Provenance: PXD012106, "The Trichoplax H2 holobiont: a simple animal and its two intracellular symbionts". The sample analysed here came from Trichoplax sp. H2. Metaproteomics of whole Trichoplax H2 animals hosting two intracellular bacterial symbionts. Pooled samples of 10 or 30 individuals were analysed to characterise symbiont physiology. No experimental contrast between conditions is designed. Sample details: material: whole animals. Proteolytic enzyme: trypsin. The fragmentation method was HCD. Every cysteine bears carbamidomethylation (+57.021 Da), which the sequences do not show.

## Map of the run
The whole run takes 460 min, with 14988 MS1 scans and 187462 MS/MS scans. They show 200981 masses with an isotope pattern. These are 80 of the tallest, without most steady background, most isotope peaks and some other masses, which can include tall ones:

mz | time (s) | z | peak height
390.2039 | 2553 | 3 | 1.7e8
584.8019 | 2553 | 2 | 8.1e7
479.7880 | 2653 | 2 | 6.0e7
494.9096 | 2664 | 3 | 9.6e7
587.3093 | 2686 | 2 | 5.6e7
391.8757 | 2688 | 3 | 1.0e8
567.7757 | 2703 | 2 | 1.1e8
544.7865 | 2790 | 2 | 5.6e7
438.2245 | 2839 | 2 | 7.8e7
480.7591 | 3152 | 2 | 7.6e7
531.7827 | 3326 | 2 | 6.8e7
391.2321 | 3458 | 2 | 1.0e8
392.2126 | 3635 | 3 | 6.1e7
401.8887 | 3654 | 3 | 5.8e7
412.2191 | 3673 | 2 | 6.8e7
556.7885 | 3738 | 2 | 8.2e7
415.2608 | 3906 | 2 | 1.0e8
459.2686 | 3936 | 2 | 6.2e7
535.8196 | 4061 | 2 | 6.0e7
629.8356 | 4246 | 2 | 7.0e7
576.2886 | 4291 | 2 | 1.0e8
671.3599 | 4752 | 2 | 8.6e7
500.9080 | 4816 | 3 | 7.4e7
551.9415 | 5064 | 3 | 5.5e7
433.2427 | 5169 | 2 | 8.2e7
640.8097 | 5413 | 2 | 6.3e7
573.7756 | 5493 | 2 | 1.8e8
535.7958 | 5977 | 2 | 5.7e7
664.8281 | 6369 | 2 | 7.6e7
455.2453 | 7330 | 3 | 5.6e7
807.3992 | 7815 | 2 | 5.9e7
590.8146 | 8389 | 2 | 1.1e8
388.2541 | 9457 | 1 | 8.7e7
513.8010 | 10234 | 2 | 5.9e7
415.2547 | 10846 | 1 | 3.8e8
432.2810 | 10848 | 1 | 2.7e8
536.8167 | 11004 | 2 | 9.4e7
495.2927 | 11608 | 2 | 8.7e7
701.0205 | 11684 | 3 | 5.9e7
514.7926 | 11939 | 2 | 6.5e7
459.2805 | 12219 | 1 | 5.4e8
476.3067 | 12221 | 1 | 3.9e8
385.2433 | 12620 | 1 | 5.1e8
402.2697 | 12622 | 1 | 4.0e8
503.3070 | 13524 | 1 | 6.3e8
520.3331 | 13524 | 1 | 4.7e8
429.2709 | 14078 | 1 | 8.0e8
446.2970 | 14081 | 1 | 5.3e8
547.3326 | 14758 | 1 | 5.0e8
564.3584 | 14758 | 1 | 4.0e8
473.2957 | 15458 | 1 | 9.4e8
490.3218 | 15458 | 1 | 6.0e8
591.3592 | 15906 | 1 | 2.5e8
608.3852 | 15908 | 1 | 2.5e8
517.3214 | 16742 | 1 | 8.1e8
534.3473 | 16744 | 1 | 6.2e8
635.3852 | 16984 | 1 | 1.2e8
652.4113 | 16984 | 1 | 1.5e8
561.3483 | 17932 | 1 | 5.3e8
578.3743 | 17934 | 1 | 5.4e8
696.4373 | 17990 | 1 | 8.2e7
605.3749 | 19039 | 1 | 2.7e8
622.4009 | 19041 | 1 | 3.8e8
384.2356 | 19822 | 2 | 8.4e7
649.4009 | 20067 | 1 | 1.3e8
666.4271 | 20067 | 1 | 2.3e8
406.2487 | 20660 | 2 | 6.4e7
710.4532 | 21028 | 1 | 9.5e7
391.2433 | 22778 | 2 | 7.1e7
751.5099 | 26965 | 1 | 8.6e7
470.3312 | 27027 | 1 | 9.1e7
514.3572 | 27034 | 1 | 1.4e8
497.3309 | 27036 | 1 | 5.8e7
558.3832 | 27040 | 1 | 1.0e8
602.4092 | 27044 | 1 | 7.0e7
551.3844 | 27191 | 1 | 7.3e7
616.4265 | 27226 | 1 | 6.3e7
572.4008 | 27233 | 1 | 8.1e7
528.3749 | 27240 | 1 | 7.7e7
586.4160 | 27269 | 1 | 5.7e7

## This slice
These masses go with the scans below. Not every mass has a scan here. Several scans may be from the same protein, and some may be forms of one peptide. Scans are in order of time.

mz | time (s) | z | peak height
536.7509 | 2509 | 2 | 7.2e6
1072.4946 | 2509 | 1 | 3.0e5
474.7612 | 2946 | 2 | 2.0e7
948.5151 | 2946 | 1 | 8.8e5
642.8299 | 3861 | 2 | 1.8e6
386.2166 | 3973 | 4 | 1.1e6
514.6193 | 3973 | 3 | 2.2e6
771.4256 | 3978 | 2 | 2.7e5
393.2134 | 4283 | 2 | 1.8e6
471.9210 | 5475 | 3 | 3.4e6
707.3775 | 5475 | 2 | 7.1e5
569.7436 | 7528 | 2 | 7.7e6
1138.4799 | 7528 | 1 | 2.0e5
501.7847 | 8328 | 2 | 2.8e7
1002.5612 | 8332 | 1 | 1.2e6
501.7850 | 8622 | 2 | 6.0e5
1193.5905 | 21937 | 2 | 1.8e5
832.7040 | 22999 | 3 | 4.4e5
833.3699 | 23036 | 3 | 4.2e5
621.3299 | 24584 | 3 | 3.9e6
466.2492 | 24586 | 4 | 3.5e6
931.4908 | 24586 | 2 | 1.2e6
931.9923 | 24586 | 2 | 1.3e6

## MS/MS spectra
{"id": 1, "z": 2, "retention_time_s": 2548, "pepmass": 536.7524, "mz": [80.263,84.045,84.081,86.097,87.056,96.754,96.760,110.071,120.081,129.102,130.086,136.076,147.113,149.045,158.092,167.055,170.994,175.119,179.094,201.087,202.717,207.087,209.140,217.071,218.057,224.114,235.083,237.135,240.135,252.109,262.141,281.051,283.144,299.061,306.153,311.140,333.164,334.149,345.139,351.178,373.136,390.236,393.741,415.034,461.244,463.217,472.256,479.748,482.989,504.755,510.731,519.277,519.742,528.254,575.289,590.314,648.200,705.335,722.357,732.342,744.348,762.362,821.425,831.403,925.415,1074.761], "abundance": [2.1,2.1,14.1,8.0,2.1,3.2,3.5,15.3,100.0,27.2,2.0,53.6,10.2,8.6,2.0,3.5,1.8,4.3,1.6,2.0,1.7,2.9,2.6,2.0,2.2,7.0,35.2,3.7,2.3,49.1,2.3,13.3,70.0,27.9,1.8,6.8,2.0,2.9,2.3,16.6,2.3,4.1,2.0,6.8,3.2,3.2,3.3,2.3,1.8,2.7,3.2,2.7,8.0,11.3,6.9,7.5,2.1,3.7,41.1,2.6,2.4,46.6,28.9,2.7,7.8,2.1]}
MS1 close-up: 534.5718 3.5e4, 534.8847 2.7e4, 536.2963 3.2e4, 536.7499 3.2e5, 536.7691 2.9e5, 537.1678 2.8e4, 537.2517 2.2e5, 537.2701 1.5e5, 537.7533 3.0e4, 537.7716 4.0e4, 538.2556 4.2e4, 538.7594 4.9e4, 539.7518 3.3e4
Call: FYGDAEKDK, confident, 99%
Assigned peaks: imm E-H2O at 84.045, imm K-NH3 at 84.081, imm F at 120.081, y1-H2O at 129.102, y1-NH3 at 130.086, imm Y at 136.076, y1 at 147.113, internal AE at 201.087, y2 at 262.141, a2 at 283.144, b2 at 311.140, internal GDAE at 373.136, y3 at 390.236, y8++ at 463.217, y4 at 519.277, y5 at 590.314, y6 at 705.335, y7-H2O at 744.348, y7 at 762.362

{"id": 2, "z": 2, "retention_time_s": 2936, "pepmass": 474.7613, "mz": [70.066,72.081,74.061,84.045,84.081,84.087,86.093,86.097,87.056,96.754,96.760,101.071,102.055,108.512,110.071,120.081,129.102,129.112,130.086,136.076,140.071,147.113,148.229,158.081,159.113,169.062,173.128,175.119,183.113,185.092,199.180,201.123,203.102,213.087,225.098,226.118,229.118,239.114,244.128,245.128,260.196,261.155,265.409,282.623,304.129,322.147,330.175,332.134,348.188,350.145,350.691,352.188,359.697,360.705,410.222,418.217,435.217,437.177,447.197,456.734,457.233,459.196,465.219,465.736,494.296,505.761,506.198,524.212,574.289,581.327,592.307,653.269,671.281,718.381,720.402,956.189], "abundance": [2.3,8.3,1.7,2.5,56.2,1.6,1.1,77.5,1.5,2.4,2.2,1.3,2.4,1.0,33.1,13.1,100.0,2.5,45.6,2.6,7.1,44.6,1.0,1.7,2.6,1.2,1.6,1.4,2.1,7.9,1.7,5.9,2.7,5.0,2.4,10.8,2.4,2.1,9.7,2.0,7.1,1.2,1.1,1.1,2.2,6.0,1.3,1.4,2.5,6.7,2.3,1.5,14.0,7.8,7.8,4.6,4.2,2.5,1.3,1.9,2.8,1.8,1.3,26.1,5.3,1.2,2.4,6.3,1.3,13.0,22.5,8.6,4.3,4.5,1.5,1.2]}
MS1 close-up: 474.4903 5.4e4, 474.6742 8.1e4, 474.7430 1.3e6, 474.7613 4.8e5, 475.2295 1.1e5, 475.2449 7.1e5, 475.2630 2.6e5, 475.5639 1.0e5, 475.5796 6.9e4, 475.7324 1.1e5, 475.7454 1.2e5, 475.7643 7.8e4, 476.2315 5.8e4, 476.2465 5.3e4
Call: LDKPFSNK, fairly confident, 95%
Assigned peaks: imm P at 70.066, imm K-NH3 at 84.081, imm L/I at 86.097, imm N at 87.056, imm F at 120.081, y1-H2O at 129.102, y1-NH3 at 130.086, y1 at 147.113, a2 at 201.123, b2 at 229.118, y2-NH3 at 244.128, y2 at 261.155, y3-H2O at 330.175, y3 at 348.188, y6-NH3++ at 352.188, y6++ at 360.705, y7++ at 418.217, y5 at 592.307, y6 at 720.402

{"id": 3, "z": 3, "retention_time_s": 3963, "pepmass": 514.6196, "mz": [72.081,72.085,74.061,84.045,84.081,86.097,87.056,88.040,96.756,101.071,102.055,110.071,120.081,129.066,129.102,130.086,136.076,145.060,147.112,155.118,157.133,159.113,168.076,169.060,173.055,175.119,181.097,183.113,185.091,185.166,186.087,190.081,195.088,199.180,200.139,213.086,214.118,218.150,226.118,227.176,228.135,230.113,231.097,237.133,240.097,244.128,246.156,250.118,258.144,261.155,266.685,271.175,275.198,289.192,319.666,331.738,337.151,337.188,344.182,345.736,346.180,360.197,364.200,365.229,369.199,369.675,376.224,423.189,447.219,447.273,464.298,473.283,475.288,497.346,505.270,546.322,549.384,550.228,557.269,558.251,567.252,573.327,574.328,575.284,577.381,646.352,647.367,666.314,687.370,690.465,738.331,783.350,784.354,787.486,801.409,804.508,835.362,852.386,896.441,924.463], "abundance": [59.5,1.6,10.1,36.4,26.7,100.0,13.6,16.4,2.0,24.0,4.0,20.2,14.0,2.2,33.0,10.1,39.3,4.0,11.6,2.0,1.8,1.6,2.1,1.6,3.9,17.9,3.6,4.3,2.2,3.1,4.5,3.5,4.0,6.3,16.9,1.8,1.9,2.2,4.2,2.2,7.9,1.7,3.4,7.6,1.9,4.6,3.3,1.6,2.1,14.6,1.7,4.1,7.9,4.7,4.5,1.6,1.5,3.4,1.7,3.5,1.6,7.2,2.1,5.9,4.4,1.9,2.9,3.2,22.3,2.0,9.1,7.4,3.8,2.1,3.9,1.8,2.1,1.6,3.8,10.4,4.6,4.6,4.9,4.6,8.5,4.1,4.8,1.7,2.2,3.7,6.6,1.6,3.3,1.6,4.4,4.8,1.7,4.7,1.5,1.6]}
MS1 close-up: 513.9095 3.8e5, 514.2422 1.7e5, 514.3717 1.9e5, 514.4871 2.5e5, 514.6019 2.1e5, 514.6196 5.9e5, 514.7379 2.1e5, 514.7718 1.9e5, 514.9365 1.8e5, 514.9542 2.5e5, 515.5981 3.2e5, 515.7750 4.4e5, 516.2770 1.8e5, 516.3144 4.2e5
Call: KVHVILNYQGENK, confident, 99%
Assigned peaks: imm V at 72.081, y1++ at 74.061, imm E-H2O at 84.045, imm K-NH3 at 84.081, imm L/I at 86.097, imm N at 87.056, imm Q at 101.071, imm E at 102.055, imm H at 110.071, y1-H2O at 129.102, y1-NH3 at 130.086, imm Y at 136.076, y1 at 147.112, internal QG at 186.087, internal IL-CO at 199.180, internal LN-CO at 200.139, internal IL at 227.176, internal LN at 228.135, internal VH at 237.133, y2-NH3 at 244.128, y2 at 261.155, b5++ at 289.192, b6++ at 345.736, b3 at 365.229, y6++ at 369.675, y4 at 447.219, b4-NH3 at 447.273, b4 at 464.298, b8-H2O++ at 475.288, a5 at 549.384, y5-H2O at 557.269, y5-NH3 at 558.251, y5 at 575.284, b5 at 577.381, b6 at 690.465, y6 at 738.331, b7-NH3 at 787.486, b7 at 804.508, y7-NH3 at 835.362, y7 at 852.386

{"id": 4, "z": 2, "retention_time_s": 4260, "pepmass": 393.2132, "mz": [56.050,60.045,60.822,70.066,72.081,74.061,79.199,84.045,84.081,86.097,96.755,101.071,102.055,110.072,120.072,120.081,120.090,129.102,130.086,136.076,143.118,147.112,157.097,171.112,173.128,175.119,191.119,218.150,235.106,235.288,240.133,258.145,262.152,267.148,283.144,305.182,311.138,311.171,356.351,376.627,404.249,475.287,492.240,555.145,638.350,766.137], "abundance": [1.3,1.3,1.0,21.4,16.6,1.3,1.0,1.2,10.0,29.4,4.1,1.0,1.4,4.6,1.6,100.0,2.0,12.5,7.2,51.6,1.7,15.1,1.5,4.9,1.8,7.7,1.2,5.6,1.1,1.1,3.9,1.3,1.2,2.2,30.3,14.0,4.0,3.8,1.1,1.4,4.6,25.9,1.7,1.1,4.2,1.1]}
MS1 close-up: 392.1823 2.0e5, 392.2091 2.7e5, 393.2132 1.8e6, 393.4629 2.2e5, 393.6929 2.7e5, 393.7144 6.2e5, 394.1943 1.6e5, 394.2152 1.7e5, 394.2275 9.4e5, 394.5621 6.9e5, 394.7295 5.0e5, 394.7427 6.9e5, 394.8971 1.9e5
Call: FYAVSAK, confident, 99%
Assigned peaks: imm S at 60.045, imm V at 72.081, imm K-NH3 at 84.081, imm F at 120.081, y1-H2O at 129.102, y1-NH3 at 130.086, imm Y at 136.076, internal AV-CO at 143.118, y1 at 147.112, internal AV at 171.112, y2 at 218.150, internal YA at 235.106, internal AVS-H2O at 240.133, internal AVS at 258.145, a2 at 283.144, y3 at 305.182, b2 at 311.138, y4 at 404.249, y5 at 475.287, y6 at 638.350

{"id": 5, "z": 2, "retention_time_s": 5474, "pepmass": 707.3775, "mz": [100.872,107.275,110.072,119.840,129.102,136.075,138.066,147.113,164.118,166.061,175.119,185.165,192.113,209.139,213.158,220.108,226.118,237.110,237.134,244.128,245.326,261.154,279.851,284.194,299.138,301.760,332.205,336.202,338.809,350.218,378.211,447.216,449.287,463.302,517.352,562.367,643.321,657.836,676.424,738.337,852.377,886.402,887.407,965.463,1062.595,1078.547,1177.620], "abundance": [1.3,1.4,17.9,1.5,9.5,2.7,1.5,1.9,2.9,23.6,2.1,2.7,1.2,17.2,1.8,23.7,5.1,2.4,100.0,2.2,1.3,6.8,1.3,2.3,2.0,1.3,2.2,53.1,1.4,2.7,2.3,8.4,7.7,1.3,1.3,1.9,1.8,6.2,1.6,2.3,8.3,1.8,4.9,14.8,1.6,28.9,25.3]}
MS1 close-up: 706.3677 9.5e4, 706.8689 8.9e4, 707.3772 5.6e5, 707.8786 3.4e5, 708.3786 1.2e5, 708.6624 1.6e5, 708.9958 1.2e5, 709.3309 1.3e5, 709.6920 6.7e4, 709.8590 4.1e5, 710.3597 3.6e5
Compared with scan 3, this peptide measures about 128.10 Da lighter. Recurring here: scan 3's y1, y2, y4, y6 and y7. Moved by the same mass: scan 3's b3 to 237.134 (b2 here), b4 to 336.202 (b3 here), b5 to 449.287 (b4 here), b6 to 562.367 (b5 here), b7 to 676.424 (b6 here).
Call: VHVILNYQGENK, confident, 99%
Assigned peaks: imm H at 110.072, y1-H2O at 129.102, imm Y at 136.075, y1 at 147.113, internal VI-CO at 185.165, a2 at 209.139, internal VI at 213.158, b2 at 237.134, y2-NH3 at 244.128, y2 at 261.154, b3 at 336.202, internal HVI at 350.218, y4 at 447.216, b4 at 449.287, internal HVIL at 463.302, b5 at 562.367, y11++ at 657.836, b6 at 676.424, y6 at 738.337, y7 at 852.377, y8 at 965.463, y9 at 1078.547, y10 at 1177.620

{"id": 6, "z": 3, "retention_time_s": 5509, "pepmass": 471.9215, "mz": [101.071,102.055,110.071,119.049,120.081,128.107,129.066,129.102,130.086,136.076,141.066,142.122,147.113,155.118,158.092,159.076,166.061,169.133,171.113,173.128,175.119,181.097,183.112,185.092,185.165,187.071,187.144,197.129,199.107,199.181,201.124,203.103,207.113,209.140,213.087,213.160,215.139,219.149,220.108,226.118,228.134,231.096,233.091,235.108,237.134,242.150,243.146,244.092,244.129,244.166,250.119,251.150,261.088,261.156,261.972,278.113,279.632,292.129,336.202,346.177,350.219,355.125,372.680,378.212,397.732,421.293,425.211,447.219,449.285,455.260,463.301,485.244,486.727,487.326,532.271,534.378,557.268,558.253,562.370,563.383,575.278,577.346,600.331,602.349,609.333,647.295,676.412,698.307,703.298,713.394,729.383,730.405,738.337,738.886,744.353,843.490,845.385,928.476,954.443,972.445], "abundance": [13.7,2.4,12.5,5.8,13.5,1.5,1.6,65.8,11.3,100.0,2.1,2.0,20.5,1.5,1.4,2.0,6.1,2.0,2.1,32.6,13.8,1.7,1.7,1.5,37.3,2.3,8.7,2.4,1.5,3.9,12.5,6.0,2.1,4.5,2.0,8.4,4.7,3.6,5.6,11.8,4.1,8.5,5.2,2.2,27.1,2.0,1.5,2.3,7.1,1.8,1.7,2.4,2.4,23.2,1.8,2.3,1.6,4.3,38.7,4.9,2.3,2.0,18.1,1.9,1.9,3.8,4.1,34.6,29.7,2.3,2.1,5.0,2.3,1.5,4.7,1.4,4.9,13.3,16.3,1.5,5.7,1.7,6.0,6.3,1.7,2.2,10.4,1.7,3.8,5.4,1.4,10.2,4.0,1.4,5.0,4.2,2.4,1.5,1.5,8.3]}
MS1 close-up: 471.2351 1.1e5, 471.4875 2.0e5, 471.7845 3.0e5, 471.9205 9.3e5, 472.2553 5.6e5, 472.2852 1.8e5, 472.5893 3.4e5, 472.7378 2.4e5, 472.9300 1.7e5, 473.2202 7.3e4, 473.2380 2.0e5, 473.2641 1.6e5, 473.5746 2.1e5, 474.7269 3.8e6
Same neutral mass as scan 5, in a different charge state. The peaks in common include that scan's b3, b4, b5, b6, y1, y2, y4 and y6.
Call: VHVILNYQGENK, confident, 99%
Assigned peaks: imm Q at 101.071, imm E at 102.055, imm H at 110.071, y1-H2O at 129.102, y1-NH3 at 130.086, imm Y at 136.076, y1 at 147.113, internal GE-CO at 159.076, internal VI-CO at 185.165, internal GE at 187.071, a2 at 209.140, internal VI at 213.160, internal LN at 228.134, b2 at 237.134, y2-H2O at 243.146, internal EN at 244.092, y2-NH3 at 244.129, internal NY-CO at 250.119, y2 at 261.156, internal NY at 278.113, y5-NH3++ at 279.632, internal YQ at 292.129, b3 at 336.202, internal HVI at 350.219, a4 at 421.293, y4 at 447.219, b4 at 449.285, internal HVIL at 463.301, a5 at 534.378, y5-H2O at 557.268, y5-NH3 at 558.253, b5 at 562.370, y5 at 575.278, b6 at 676.412, y6 at 738.337

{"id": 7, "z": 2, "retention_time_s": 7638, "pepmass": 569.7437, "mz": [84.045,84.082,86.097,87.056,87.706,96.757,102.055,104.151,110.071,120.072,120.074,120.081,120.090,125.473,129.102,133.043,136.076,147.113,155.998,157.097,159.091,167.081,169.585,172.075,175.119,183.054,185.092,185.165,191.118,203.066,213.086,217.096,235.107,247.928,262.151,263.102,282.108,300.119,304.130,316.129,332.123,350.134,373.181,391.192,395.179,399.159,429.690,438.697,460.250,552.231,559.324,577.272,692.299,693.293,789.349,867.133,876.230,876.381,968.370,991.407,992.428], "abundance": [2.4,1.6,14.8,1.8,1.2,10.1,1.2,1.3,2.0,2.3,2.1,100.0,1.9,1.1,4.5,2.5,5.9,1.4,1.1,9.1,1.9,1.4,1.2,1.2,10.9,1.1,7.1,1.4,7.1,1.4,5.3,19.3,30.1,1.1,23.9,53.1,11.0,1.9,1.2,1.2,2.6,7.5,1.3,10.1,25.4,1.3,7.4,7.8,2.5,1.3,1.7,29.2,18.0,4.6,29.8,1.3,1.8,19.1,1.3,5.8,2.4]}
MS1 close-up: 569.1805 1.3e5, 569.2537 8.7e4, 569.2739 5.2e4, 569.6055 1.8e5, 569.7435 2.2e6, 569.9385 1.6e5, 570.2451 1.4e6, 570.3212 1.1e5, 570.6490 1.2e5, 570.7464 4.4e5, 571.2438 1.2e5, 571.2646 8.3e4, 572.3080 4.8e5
Call: FDSPDWESR, confident, 99%
Assigned peaks: imm E-H2O at 84.045, imm E at 102.055, imm F at 120.081, internal SP-CO at 157.097, imm W at 159.091, internal SP-H2O at 167.081, y1 at 175.119, internal SP at 185.092, internal DS at 203.066, internal PD at 213.086, a2 at 235.107, y2 at 262.151, b2 at 263.102, internal DSP-H2O at 282.108, internal DSP at 300.119, internal WE at 316.129, b3-H2O at 332.123, b3 at 350.134, y3-H2O at 373.181, y3 at 391.192, y6++ at 395.179, y7-H2O++ at 429.690, y7++ at 438.697, y4 at 577.272, y5 at 692.299, y6 at 789.349, y7 at 876.381, y8 at 991.407

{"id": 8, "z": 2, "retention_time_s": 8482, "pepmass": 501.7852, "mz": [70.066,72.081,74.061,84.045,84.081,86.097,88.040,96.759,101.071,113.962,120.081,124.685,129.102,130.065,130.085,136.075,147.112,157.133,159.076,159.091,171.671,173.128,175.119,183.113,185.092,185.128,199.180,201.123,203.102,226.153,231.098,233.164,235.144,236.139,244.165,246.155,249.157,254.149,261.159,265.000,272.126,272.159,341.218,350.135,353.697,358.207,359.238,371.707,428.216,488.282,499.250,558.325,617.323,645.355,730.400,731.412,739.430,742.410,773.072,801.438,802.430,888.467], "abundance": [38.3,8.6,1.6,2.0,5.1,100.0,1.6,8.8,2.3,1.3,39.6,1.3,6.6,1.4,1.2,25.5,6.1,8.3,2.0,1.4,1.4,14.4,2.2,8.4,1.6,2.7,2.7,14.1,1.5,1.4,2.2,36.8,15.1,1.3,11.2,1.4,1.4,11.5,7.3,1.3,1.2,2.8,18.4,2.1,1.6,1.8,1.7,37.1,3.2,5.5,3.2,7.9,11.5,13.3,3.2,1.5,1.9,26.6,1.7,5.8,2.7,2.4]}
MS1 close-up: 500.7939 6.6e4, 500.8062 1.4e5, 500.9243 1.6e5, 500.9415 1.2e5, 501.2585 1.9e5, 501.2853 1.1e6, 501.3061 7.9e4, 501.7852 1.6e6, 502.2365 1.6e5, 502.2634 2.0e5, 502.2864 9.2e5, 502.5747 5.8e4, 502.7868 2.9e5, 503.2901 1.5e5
Call: LFPSSLNPK, confident, 99%
Assigned peaks: imm P at 70.066, imm K-NH3 at 84.081, imm L/I at 86.097, imm F at 120.081, y1-H2O at 129.102, y1-NH3 at 130.085, y1 at 147.112, internal PS at 185.092, y2-H2O at 226.153, a2 at 233.164, y2 at 244.165, b2 at 261.159, internal PSS at 272.126, b3 at 358.207, y7++ at 371.707, internal PSSLN at 499.250, y5 at 558.325, b6 at 645.355, y7 at 742.410
Likely co-fragmented peptide: LSAIEEIAR (2+, m/z 501.29): y1 at 175.119, b2 at 201.123, y2 at 246.155, b3 at 272.159, y3 at 359.238, y4 at 488.282, y5 at 617.323

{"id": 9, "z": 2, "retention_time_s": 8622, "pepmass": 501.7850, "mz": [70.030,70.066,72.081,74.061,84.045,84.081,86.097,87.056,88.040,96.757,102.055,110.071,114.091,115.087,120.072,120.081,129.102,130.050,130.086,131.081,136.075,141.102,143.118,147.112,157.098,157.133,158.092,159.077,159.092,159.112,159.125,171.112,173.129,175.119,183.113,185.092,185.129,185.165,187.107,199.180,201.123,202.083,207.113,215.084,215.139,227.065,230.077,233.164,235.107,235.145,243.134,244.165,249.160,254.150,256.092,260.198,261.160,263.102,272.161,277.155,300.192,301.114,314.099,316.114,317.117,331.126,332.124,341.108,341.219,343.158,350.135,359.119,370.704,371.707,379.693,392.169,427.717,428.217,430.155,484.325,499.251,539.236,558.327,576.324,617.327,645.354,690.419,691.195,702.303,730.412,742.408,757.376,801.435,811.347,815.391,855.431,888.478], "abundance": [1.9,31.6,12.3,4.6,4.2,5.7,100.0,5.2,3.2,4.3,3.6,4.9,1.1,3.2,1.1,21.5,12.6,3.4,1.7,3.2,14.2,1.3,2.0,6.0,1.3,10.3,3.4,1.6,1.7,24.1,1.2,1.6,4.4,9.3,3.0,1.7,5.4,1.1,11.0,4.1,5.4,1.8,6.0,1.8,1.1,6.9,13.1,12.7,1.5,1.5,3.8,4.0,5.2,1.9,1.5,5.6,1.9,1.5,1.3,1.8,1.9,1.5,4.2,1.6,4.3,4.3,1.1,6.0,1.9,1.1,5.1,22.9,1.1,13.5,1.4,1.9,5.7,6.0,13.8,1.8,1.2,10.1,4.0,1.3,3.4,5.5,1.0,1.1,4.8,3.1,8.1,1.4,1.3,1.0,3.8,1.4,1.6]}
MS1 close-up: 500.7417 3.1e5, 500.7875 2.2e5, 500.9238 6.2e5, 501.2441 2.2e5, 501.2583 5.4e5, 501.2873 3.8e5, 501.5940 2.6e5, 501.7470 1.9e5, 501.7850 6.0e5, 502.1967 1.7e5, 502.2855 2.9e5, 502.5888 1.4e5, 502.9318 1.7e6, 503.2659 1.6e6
The same precursor as scan 8, but 2 min later. Shared peaks include scan 8's b2, b6, y1, y2, y5, y7 and y7++.
Call: LFPSSLNPK, fairly confident, 95%
Assigned peaks: imm P at 70.066, imm K-NH3 at 84.081, imm L/I at 86.097, imm N at 87.056, imm F at 120.081, y1-H2O at 129.102, y1-NH3 at 130.086, y1 at 147.112, a2 at 233.164, y2 at 244.165, b2 at 261.160, y7++ at 371.707, internal PSSLN at 499.251, y5 at 558.327, b6 at 645.354, y7 at 742.408

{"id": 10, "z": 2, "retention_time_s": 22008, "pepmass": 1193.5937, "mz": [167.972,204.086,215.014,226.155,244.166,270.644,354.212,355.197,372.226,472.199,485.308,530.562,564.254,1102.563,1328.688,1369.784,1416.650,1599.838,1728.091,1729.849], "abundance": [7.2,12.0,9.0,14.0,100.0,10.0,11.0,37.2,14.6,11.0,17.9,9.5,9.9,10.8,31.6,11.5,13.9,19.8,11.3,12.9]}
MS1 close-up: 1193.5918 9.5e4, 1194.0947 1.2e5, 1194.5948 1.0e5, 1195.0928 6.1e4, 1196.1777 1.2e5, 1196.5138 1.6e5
Call: IDNESVESGKLEDDWALLQPK, fairly confident, 90%
Assigned peaks: y2-H2O at 226.155, y2 at 244.166, y3-H2O at 354.212, y3-NH3 at 355.197, y3 at 372.226, y4 at 485.308, b13 at 1416.650, y14 at 1599.838

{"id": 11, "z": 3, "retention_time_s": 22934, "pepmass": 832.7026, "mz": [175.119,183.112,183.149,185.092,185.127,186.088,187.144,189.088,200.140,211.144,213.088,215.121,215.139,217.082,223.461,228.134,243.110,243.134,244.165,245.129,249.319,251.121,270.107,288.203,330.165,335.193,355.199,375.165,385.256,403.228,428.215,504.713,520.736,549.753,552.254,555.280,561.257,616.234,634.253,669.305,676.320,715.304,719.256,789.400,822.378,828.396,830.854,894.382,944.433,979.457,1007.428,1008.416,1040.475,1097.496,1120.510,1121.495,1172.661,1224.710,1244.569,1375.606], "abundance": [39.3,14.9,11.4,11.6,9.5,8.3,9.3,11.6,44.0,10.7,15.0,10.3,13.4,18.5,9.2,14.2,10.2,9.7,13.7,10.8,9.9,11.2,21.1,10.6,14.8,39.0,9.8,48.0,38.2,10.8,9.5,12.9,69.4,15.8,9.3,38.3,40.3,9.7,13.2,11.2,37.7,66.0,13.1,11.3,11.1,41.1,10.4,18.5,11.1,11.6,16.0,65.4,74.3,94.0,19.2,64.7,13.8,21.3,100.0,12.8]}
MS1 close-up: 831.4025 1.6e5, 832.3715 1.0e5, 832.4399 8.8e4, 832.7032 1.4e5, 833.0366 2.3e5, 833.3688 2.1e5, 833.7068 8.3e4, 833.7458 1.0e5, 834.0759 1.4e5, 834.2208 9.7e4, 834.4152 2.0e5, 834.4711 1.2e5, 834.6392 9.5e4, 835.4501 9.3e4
Call: KMN(deam)GDSPYNIMFGPDICGYSTK, fairly confident, 90%
Assigned peaks: internal SP at 185.092, internal ST at 189.088, internal NI-CO at 200.140, internal PD at 213.088, internal NI at 228.134, internal GPD at 270.107, y3 at 335.193, internal PYN at 375.165, b9++ at 504.713, y9++ at 520.736, b10-H2O++ at 552.254, y5 at 555.280, b10++ at 561.257, b6-H2O at 616.234, b6 at 634.253, y6 at 715.304, y7 at 828.396, b9 at 1008.416, y9 at 1040.475, y10 at 1097.496, b10 at 1121.495, y11 at 1244.569, y12 at 1375.606

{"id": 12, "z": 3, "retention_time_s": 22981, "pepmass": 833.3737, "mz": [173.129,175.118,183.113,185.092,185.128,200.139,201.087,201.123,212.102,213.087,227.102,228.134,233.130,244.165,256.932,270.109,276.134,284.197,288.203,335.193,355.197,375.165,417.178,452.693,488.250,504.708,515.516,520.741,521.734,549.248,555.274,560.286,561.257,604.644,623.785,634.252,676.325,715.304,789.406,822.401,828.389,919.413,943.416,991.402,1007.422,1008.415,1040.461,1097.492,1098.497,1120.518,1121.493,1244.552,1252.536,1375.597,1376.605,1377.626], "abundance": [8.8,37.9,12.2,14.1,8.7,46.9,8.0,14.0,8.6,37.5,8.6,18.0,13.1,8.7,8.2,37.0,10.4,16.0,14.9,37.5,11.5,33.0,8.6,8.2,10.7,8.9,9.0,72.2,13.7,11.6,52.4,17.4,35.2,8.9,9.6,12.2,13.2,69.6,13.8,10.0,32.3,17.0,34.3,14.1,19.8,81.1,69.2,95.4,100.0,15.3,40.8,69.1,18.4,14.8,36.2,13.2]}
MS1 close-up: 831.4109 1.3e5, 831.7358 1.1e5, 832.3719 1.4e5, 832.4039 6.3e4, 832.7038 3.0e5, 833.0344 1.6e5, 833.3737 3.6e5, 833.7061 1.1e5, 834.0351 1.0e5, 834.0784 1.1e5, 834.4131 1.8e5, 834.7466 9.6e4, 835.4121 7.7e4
Call: KMN(deam)GDSPYNIMFGPDICGYSTK picked at isotope +2, fairly confident, 90%
Assigned peaks: internal SP at 185.092, internal NI-CO at 200.139, internal PD at 213.087, internal NI at 228.134, internal GPD at 270.109, y3 at 335.193, b3 at 375.165, internal FGPD at 417.178, internal PYNI at 488.250, b9++ at 504.708, y9++ at 520.741, y10++ at 549.248, y5 at 555.274, b10++ at 561.257, b6 at 634.252, y6 at 715.304, y7 at 828.389, y8 at 943.416, b9-NH3 at 991.402, b9 at 1008.415, y9 at 1040.461, y10 at 1097.492, y10 13C at 1098.497, b10 at 1121.493, y11 at 1244.552, b11 at 1252.536, y12 at 1375.597, y12 13C at 1376.605

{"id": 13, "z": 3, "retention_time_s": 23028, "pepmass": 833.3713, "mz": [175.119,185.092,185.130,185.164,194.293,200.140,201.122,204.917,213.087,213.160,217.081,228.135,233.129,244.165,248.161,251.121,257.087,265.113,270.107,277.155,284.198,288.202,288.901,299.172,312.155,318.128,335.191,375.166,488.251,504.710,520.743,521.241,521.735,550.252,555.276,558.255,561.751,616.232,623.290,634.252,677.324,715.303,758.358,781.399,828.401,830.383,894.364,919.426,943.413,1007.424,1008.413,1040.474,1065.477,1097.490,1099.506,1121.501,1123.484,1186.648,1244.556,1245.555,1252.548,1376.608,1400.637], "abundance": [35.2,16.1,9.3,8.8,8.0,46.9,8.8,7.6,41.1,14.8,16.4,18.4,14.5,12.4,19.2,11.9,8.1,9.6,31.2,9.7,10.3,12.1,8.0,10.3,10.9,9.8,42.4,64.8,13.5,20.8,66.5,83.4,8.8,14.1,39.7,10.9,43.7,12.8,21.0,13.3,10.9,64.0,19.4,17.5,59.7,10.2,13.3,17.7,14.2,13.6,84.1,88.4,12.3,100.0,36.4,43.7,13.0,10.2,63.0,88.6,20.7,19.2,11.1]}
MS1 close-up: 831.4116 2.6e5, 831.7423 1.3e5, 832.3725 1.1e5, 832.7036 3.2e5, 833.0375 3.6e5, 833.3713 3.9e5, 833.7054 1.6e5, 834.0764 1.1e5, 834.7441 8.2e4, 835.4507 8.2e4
Call: KMN(deam)GDSPYNIMFGPDICGYSTK picked at isotope +2, fairly confident, 90%
Assigned peaks: internal SP at 185.092, internal NI-CO at 200.140, internal PD at 213.087, internal NI at 228.135, y2 at 248.161, internal GPD at 270.107, y3 at 335.191, b3 at 375.166, internal PYNI at 488.251, b9++ at 504.710, y9++ at 520.743, y9++ 13C at 521.241, y5 at 555.276, b6-H2O at 616.232, b6 at 634.252, y6 at 715.303, y7 at 828.401, b8 at 894.364, y8 at 943.413, b9 at 1008.413, y9 at 1040.474, y10 at 1097.490, b10 at 1121.501, y11 at 1244.556, y11 13C at 1245.555, b11 at 1252.548

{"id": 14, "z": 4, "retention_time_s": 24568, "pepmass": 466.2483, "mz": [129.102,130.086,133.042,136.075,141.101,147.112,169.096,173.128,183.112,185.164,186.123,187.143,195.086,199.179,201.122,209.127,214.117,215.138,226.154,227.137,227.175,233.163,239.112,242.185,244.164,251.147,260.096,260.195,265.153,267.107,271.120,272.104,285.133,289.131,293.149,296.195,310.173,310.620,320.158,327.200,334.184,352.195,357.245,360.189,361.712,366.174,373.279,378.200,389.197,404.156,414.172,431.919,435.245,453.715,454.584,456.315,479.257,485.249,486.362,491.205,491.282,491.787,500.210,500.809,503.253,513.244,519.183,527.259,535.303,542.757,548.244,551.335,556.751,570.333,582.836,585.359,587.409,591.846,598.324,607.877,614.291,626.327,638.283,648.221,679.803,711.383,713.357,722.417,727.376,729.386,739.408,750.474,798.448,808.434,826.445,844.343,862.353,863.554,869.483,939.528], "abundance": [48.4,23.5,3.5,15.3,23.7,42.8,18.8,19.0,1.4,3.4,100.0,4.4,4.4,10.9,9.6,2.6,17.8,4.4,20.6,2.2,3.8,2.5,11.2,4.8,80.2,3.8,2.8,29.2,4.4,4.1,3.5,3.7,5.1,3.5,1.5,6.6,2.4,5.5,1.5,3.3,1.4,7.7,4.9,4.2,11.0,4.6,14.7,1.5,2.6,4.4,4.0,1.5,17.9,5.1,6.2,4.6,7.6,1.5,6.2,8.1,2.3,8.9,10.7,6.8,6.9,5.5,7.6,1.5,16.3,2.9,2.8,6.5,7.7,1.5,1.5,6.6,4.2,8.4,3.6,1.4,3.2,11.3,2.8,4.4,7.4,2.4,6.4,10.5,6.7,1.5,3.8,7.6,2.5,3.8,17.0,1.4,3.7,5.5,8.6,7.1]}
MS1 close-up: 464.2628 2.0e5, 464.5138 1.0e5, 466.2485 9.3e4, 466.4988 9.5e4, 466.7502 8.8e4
Call: CKDDELTHLYTLILK, confident, 99%
Assigned peaks: y1-H2O at 129.102, y1-NH3 at 130.086, a1 at 133.042, imm Y at 136.075, y1 at 147.112, y3++ at 187.143, y2-H2O at 242.185, b4++ at 260.096, y2 at 260.195, b2-H2O at 271.120, b2-NH3 at 272.104, b2 at 289.131, internal LTH-H2O at 334.184, internal LTH at 352.195, internal LYT-H2O at 360.189, y3 at 373.279, internal LYT at 378.200, b3 at 404.156, y4 at 486.362, b8-H2O++ at 491.205, internal LYTL at 491.282, b8++ at 500.210, y8++ at 500.809, b4 at 519.183, b9-NH3++ at 548.244, y9++ at 551.335, b9++ at 556.751, y5 at 587.409, y10++ at 607.877, b10++ at 638.283, b5 at 648.221, b11-H2O++ at 679.803, y6 at 750.474, b7-H2O at 844.343, b7 at 862.353, y7 at 863.554

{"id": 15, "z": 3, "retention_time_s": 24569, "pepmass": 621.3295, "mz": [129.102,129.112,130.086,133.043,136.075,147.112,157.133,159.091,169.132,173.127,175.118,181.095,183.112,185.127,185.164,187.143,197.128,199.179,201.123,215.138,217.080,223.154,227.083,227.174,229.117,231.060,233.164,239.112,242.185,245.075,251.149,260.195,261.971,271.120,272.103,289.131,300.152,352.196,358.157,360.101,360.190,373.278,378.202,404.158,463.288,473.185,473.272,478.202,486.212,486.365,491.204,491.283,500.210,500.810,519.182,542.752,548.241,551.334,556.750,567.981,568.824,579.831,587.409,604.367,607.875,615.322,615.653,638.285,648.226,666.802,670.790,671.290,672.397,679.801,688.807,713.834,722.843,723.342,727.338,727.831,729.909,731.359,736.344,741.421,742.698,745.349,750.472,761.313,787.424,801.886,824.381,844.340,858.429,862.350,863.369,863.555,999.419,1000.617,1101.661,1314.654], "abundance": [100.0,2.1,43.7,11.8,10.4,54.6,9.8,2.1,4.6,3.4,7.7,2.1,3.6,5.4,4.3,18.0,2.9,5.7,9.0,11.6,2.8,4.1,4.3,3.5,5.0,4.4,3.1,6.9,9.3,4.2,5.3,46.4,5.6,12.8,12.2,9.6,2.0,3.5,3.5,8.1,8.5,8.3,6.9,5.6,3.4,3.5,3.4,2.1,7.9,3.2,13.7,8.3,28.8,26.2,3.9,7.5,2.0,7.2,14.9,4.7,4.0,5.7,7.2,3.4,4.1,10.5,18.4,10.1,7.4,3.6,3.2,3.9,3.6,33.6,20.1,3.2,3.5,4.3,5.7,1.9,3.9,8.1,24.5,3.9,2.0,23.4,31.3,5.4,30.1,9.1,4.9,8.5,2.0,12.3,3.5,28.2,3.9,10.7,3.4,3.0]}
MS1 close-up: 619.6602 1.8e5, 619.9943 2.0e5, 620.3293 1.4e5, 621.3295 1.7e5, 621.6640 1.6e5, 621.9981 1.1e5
Same neutral mass as scan 14, in a different charge state and at about the same time. The peaks in common include scan 14's y3++, y4, y5, y6, y7, y8++, y9++ and y10++.
Call: CKDDELTHLYTLILK, confident, 99%
Assigned peaks: y1-H2O at 129.102, y1-NH3 at 130.086, a1 at 133.043, imm Y at 136.075, y1 at 147.112, y3++ at 187.143, internal LT-H2O at 197.128, internal LI-CO at 199.179, internal LT at 215.138, internal DE-CO at 217.080, internal HL-CO at 223.154, internal LI at 227.174, internal DD at 231.060, internal TH at 239.112, y2-H2O at 242.185, internal DE at 245.075, internal HL at 251.149, y2 at 260.195, b2-H2O at 271.120, b2-NH3 at 272.103, b2 at 289.131, internal LTH at 352.196, internal DEL at 358.157, internal DDE at 360.101, internal LYT-H2O at 360.190, y3 at 373.278, internal LYT at 378.202, b3 at 404.158, internal DDEL at 473.185, y4 at 486.365, b8-H2O++ at 491.204, internal LYTL at 491.283, b8++ at 500.210, y8++ at 500.810, b4 at 519.182, b9-NH3++ at 548.241, y9++ at 551.334, b9++ at 556.750, y14+++ at 567.981, y5 at 587.409, y10++ at 607.875, precursor-H2O+++ at 615.322, precursor-NH3+++ at 615.653, b10++ at 638.285, b5 at 648.226, y11++ at 672.397, b11-H2O++ at 679.801, b11++ at 688.807, y12++ at 729.909, b12-H2O++ at 736.344, b12++ at 745.349, y6 at 750.472, b6 at 761.313, y13++ at 787.424, b13++ at 801.886, b7-H2O at 844.340, b14++ at 858.429, b7 at 862.350, y7 at 863.555, b8 at 999.419, y8 at 1000.617, y9 at 1101.661

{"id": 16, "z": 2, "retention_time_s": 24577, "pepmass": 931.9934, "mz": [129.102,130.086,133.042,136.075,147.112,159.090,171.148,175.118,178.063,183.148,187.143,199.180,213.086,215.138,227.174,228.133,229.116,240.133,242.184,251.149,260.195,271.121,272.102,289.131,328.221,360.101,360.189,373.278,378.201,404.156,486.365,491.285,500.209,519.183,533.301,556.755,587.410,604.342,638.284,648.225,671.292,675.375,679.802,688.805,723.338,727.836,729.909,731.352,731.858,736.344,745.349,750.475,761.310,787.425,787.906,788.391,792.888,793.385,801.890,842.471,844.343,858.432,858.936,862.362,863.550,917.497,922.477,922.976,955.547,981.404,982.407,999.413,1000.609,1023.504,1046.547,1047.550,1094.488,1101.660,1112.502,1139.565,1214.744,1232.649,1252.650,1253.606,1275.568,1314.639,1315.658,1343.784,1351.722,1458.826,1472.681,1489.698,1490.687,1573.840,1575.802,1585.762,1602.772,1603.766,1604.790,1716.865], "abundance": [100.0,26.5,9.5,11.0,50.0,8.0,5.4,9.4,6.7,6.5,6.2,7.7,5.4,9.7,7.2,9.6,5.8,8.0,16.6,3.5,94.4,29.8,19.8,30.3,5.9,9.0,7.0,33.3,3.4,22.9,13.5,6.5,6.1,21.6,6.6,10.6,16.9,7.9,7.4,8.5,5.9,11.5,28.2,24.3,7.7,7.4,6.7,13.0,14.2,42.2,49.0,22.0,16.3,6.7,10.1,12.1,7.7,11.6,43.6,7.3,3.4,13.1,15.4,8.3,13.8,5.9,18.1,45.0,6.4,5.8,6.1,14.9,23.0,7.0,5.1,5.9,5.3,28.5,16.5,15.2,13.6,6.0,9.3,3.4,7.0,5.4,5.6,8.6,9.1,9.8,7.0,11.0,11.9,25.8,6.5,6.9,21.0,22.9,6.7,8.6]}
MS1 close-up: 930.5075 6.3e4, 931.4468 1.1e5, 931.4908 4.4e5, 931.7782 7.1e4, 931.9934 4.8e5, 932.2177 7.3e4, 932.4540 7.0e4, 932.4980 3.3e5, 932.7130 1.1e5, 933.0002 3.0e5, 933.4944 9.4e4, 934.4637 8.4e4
Call: CKDDELTHLYTLILK picked at isotope +1, confident, 99%
Assigned peaks: y1-H2O at 129.102, y1-NH3 at 130.086, a1 at 133.042, imm Y at 136.075, y1 at 147.112, internal LT-CO at 187.143, internal LI-CO at 199.180, internal LT at 215.138, internal LI at 227.174, y2-H2O at 242.184, internal HL at 251.149, y2 at 260.195, b2-H2O at 271.121, b2-NH3 at 272.102, b2 at 289.131, internal TLI at 328.221, internal DDE at 360.101, internal LYT-H2O at 360.189, y3 at 373.278, internal LYT at 378.201, b3 at 404.156, y4 at 486.365, internal LYTL at 491.285, b8++ at 500.209, b4 at 519.183, b9++ at 556.755, y5 at 587.410, b10++ at 638.284, b5 at 648.225, b11-H2O++ at 679.802, b11++ at 688.805, y12++ at 729.909, b12-H2O++ at 736.344, b12++ at 745.349, y6 at 750.475, b6 at 761.310, y13++ at 787.425, b13-H2O++ at 792.888, b13-H2O++ 13C at 793.385, b13++ at 801.890, y14-H2O++ at 842.471, b7-H2O at 844.343, b14++ at 858.432, b14++ 13C at 858.936, b7 at 862.362, y7 at 863.550, precursor-H2O++ at 922.477, precursor-NH3++ at 922.976, b8-H2O at 981.404, b8-H2O 13C at 982.407, b8 at 999.413, y8 at 1000.609, b9-H2O at 1094.488, y9 at 1101.660, b9 at 1112.502, y10 at 1214.744, b10 at 1275.568, y11 at 1343.784, b12 at 1489.698, y13 at 1573.840, b13 at 1602.772, b13 13C at 1603.766

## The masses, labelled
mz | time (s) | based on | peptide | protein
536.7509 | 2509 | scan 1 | FYGDAEKDK | Calreticulin (B3S3X6)
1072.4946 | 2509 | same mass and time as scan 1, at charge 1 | FYGDAEKDK | Calreticulin (B3S3X6)
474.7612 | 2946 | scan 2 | LDKPFSNK | Calreticulin (B3S3X6)
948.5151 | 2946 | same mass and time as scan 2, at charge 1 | LDKPFSNK | Calreticulin (B3S3X6)
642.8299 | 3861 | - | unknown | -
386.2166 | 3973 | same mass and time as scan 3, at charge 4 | KVHVILNYQGENK | Calreticulin (B3S3X6)
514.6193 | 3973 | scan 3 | KVHVILNYQGENK | Calreticulin (B3S3X6)
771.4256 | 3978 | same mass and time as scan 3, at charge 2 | KVHVILNYQGENK | Calreticulin (B3S3X6)
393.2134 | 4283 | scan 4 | FYAVSAK | Calreticulin (B3S3X6)
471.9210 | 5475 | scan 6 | VHVILNYQGENK | Calreticulin (B3S3X6)
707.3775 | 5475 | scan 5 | VHVILNYQGENK | Calreticulin (B3S3X6)
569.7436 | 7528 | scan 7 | FDSPDWESR | Calreticulin (B3S3X6)
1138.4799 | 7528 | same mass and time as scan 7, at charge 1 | FDSPDWESR | Calreticulin (B3S3X6)
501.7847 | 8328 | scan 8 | LFPSSLNPK | Calreticulin (B3S3X6)
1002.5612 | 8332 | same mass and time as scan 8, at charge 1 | LFPSSLNPK | Calreticulin (B3S3X6)
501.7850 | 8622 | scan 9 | LFPSSLNPK | Calreticulin (B3S3X6)
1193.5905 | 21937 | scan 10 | IDNESVESGKLEDDWALLQPK | Calreticulin (B3S3X6)
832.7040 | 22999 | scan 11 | KMN(deam)GDSPYNIMFGPDICGYSTK | Calreticulin (B3S3X6)
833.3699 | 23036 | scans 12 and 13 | KMN(deam)GDSPYNIMFGPDICGYSTK picked at isotope +2 | Calreticulin (B3S3X6)
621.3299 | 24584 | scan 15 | CKDDELTHLYTLILK | Calreticulin (B3S3X6)
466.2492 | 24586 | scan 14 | CKDDELTHLYTLILK | Calreticulin (B3S3X6)
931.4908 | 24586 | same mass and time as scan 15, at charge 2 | CKDDELTHLYTLILK | Calreticulin (B3S3X6)
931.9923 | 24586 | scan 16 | CKDDELTHLYTLILK picked at isotope +1 | Calreticulin (B3S3X6)

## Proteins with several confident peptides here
- Scans 1, 2, 3, 4, 5, 6, 7, 8, 9, 10, 11, 12, 13, 14, 15 and 16: 10 peptides of Calreticulin (TRIADDRAFT_63359, B3S3X6, Trichoplax adhaerens). These scans cover residues 27-35, 55-63, 73-87, 112-155, 163-177 and 186-206 of its 411 residues.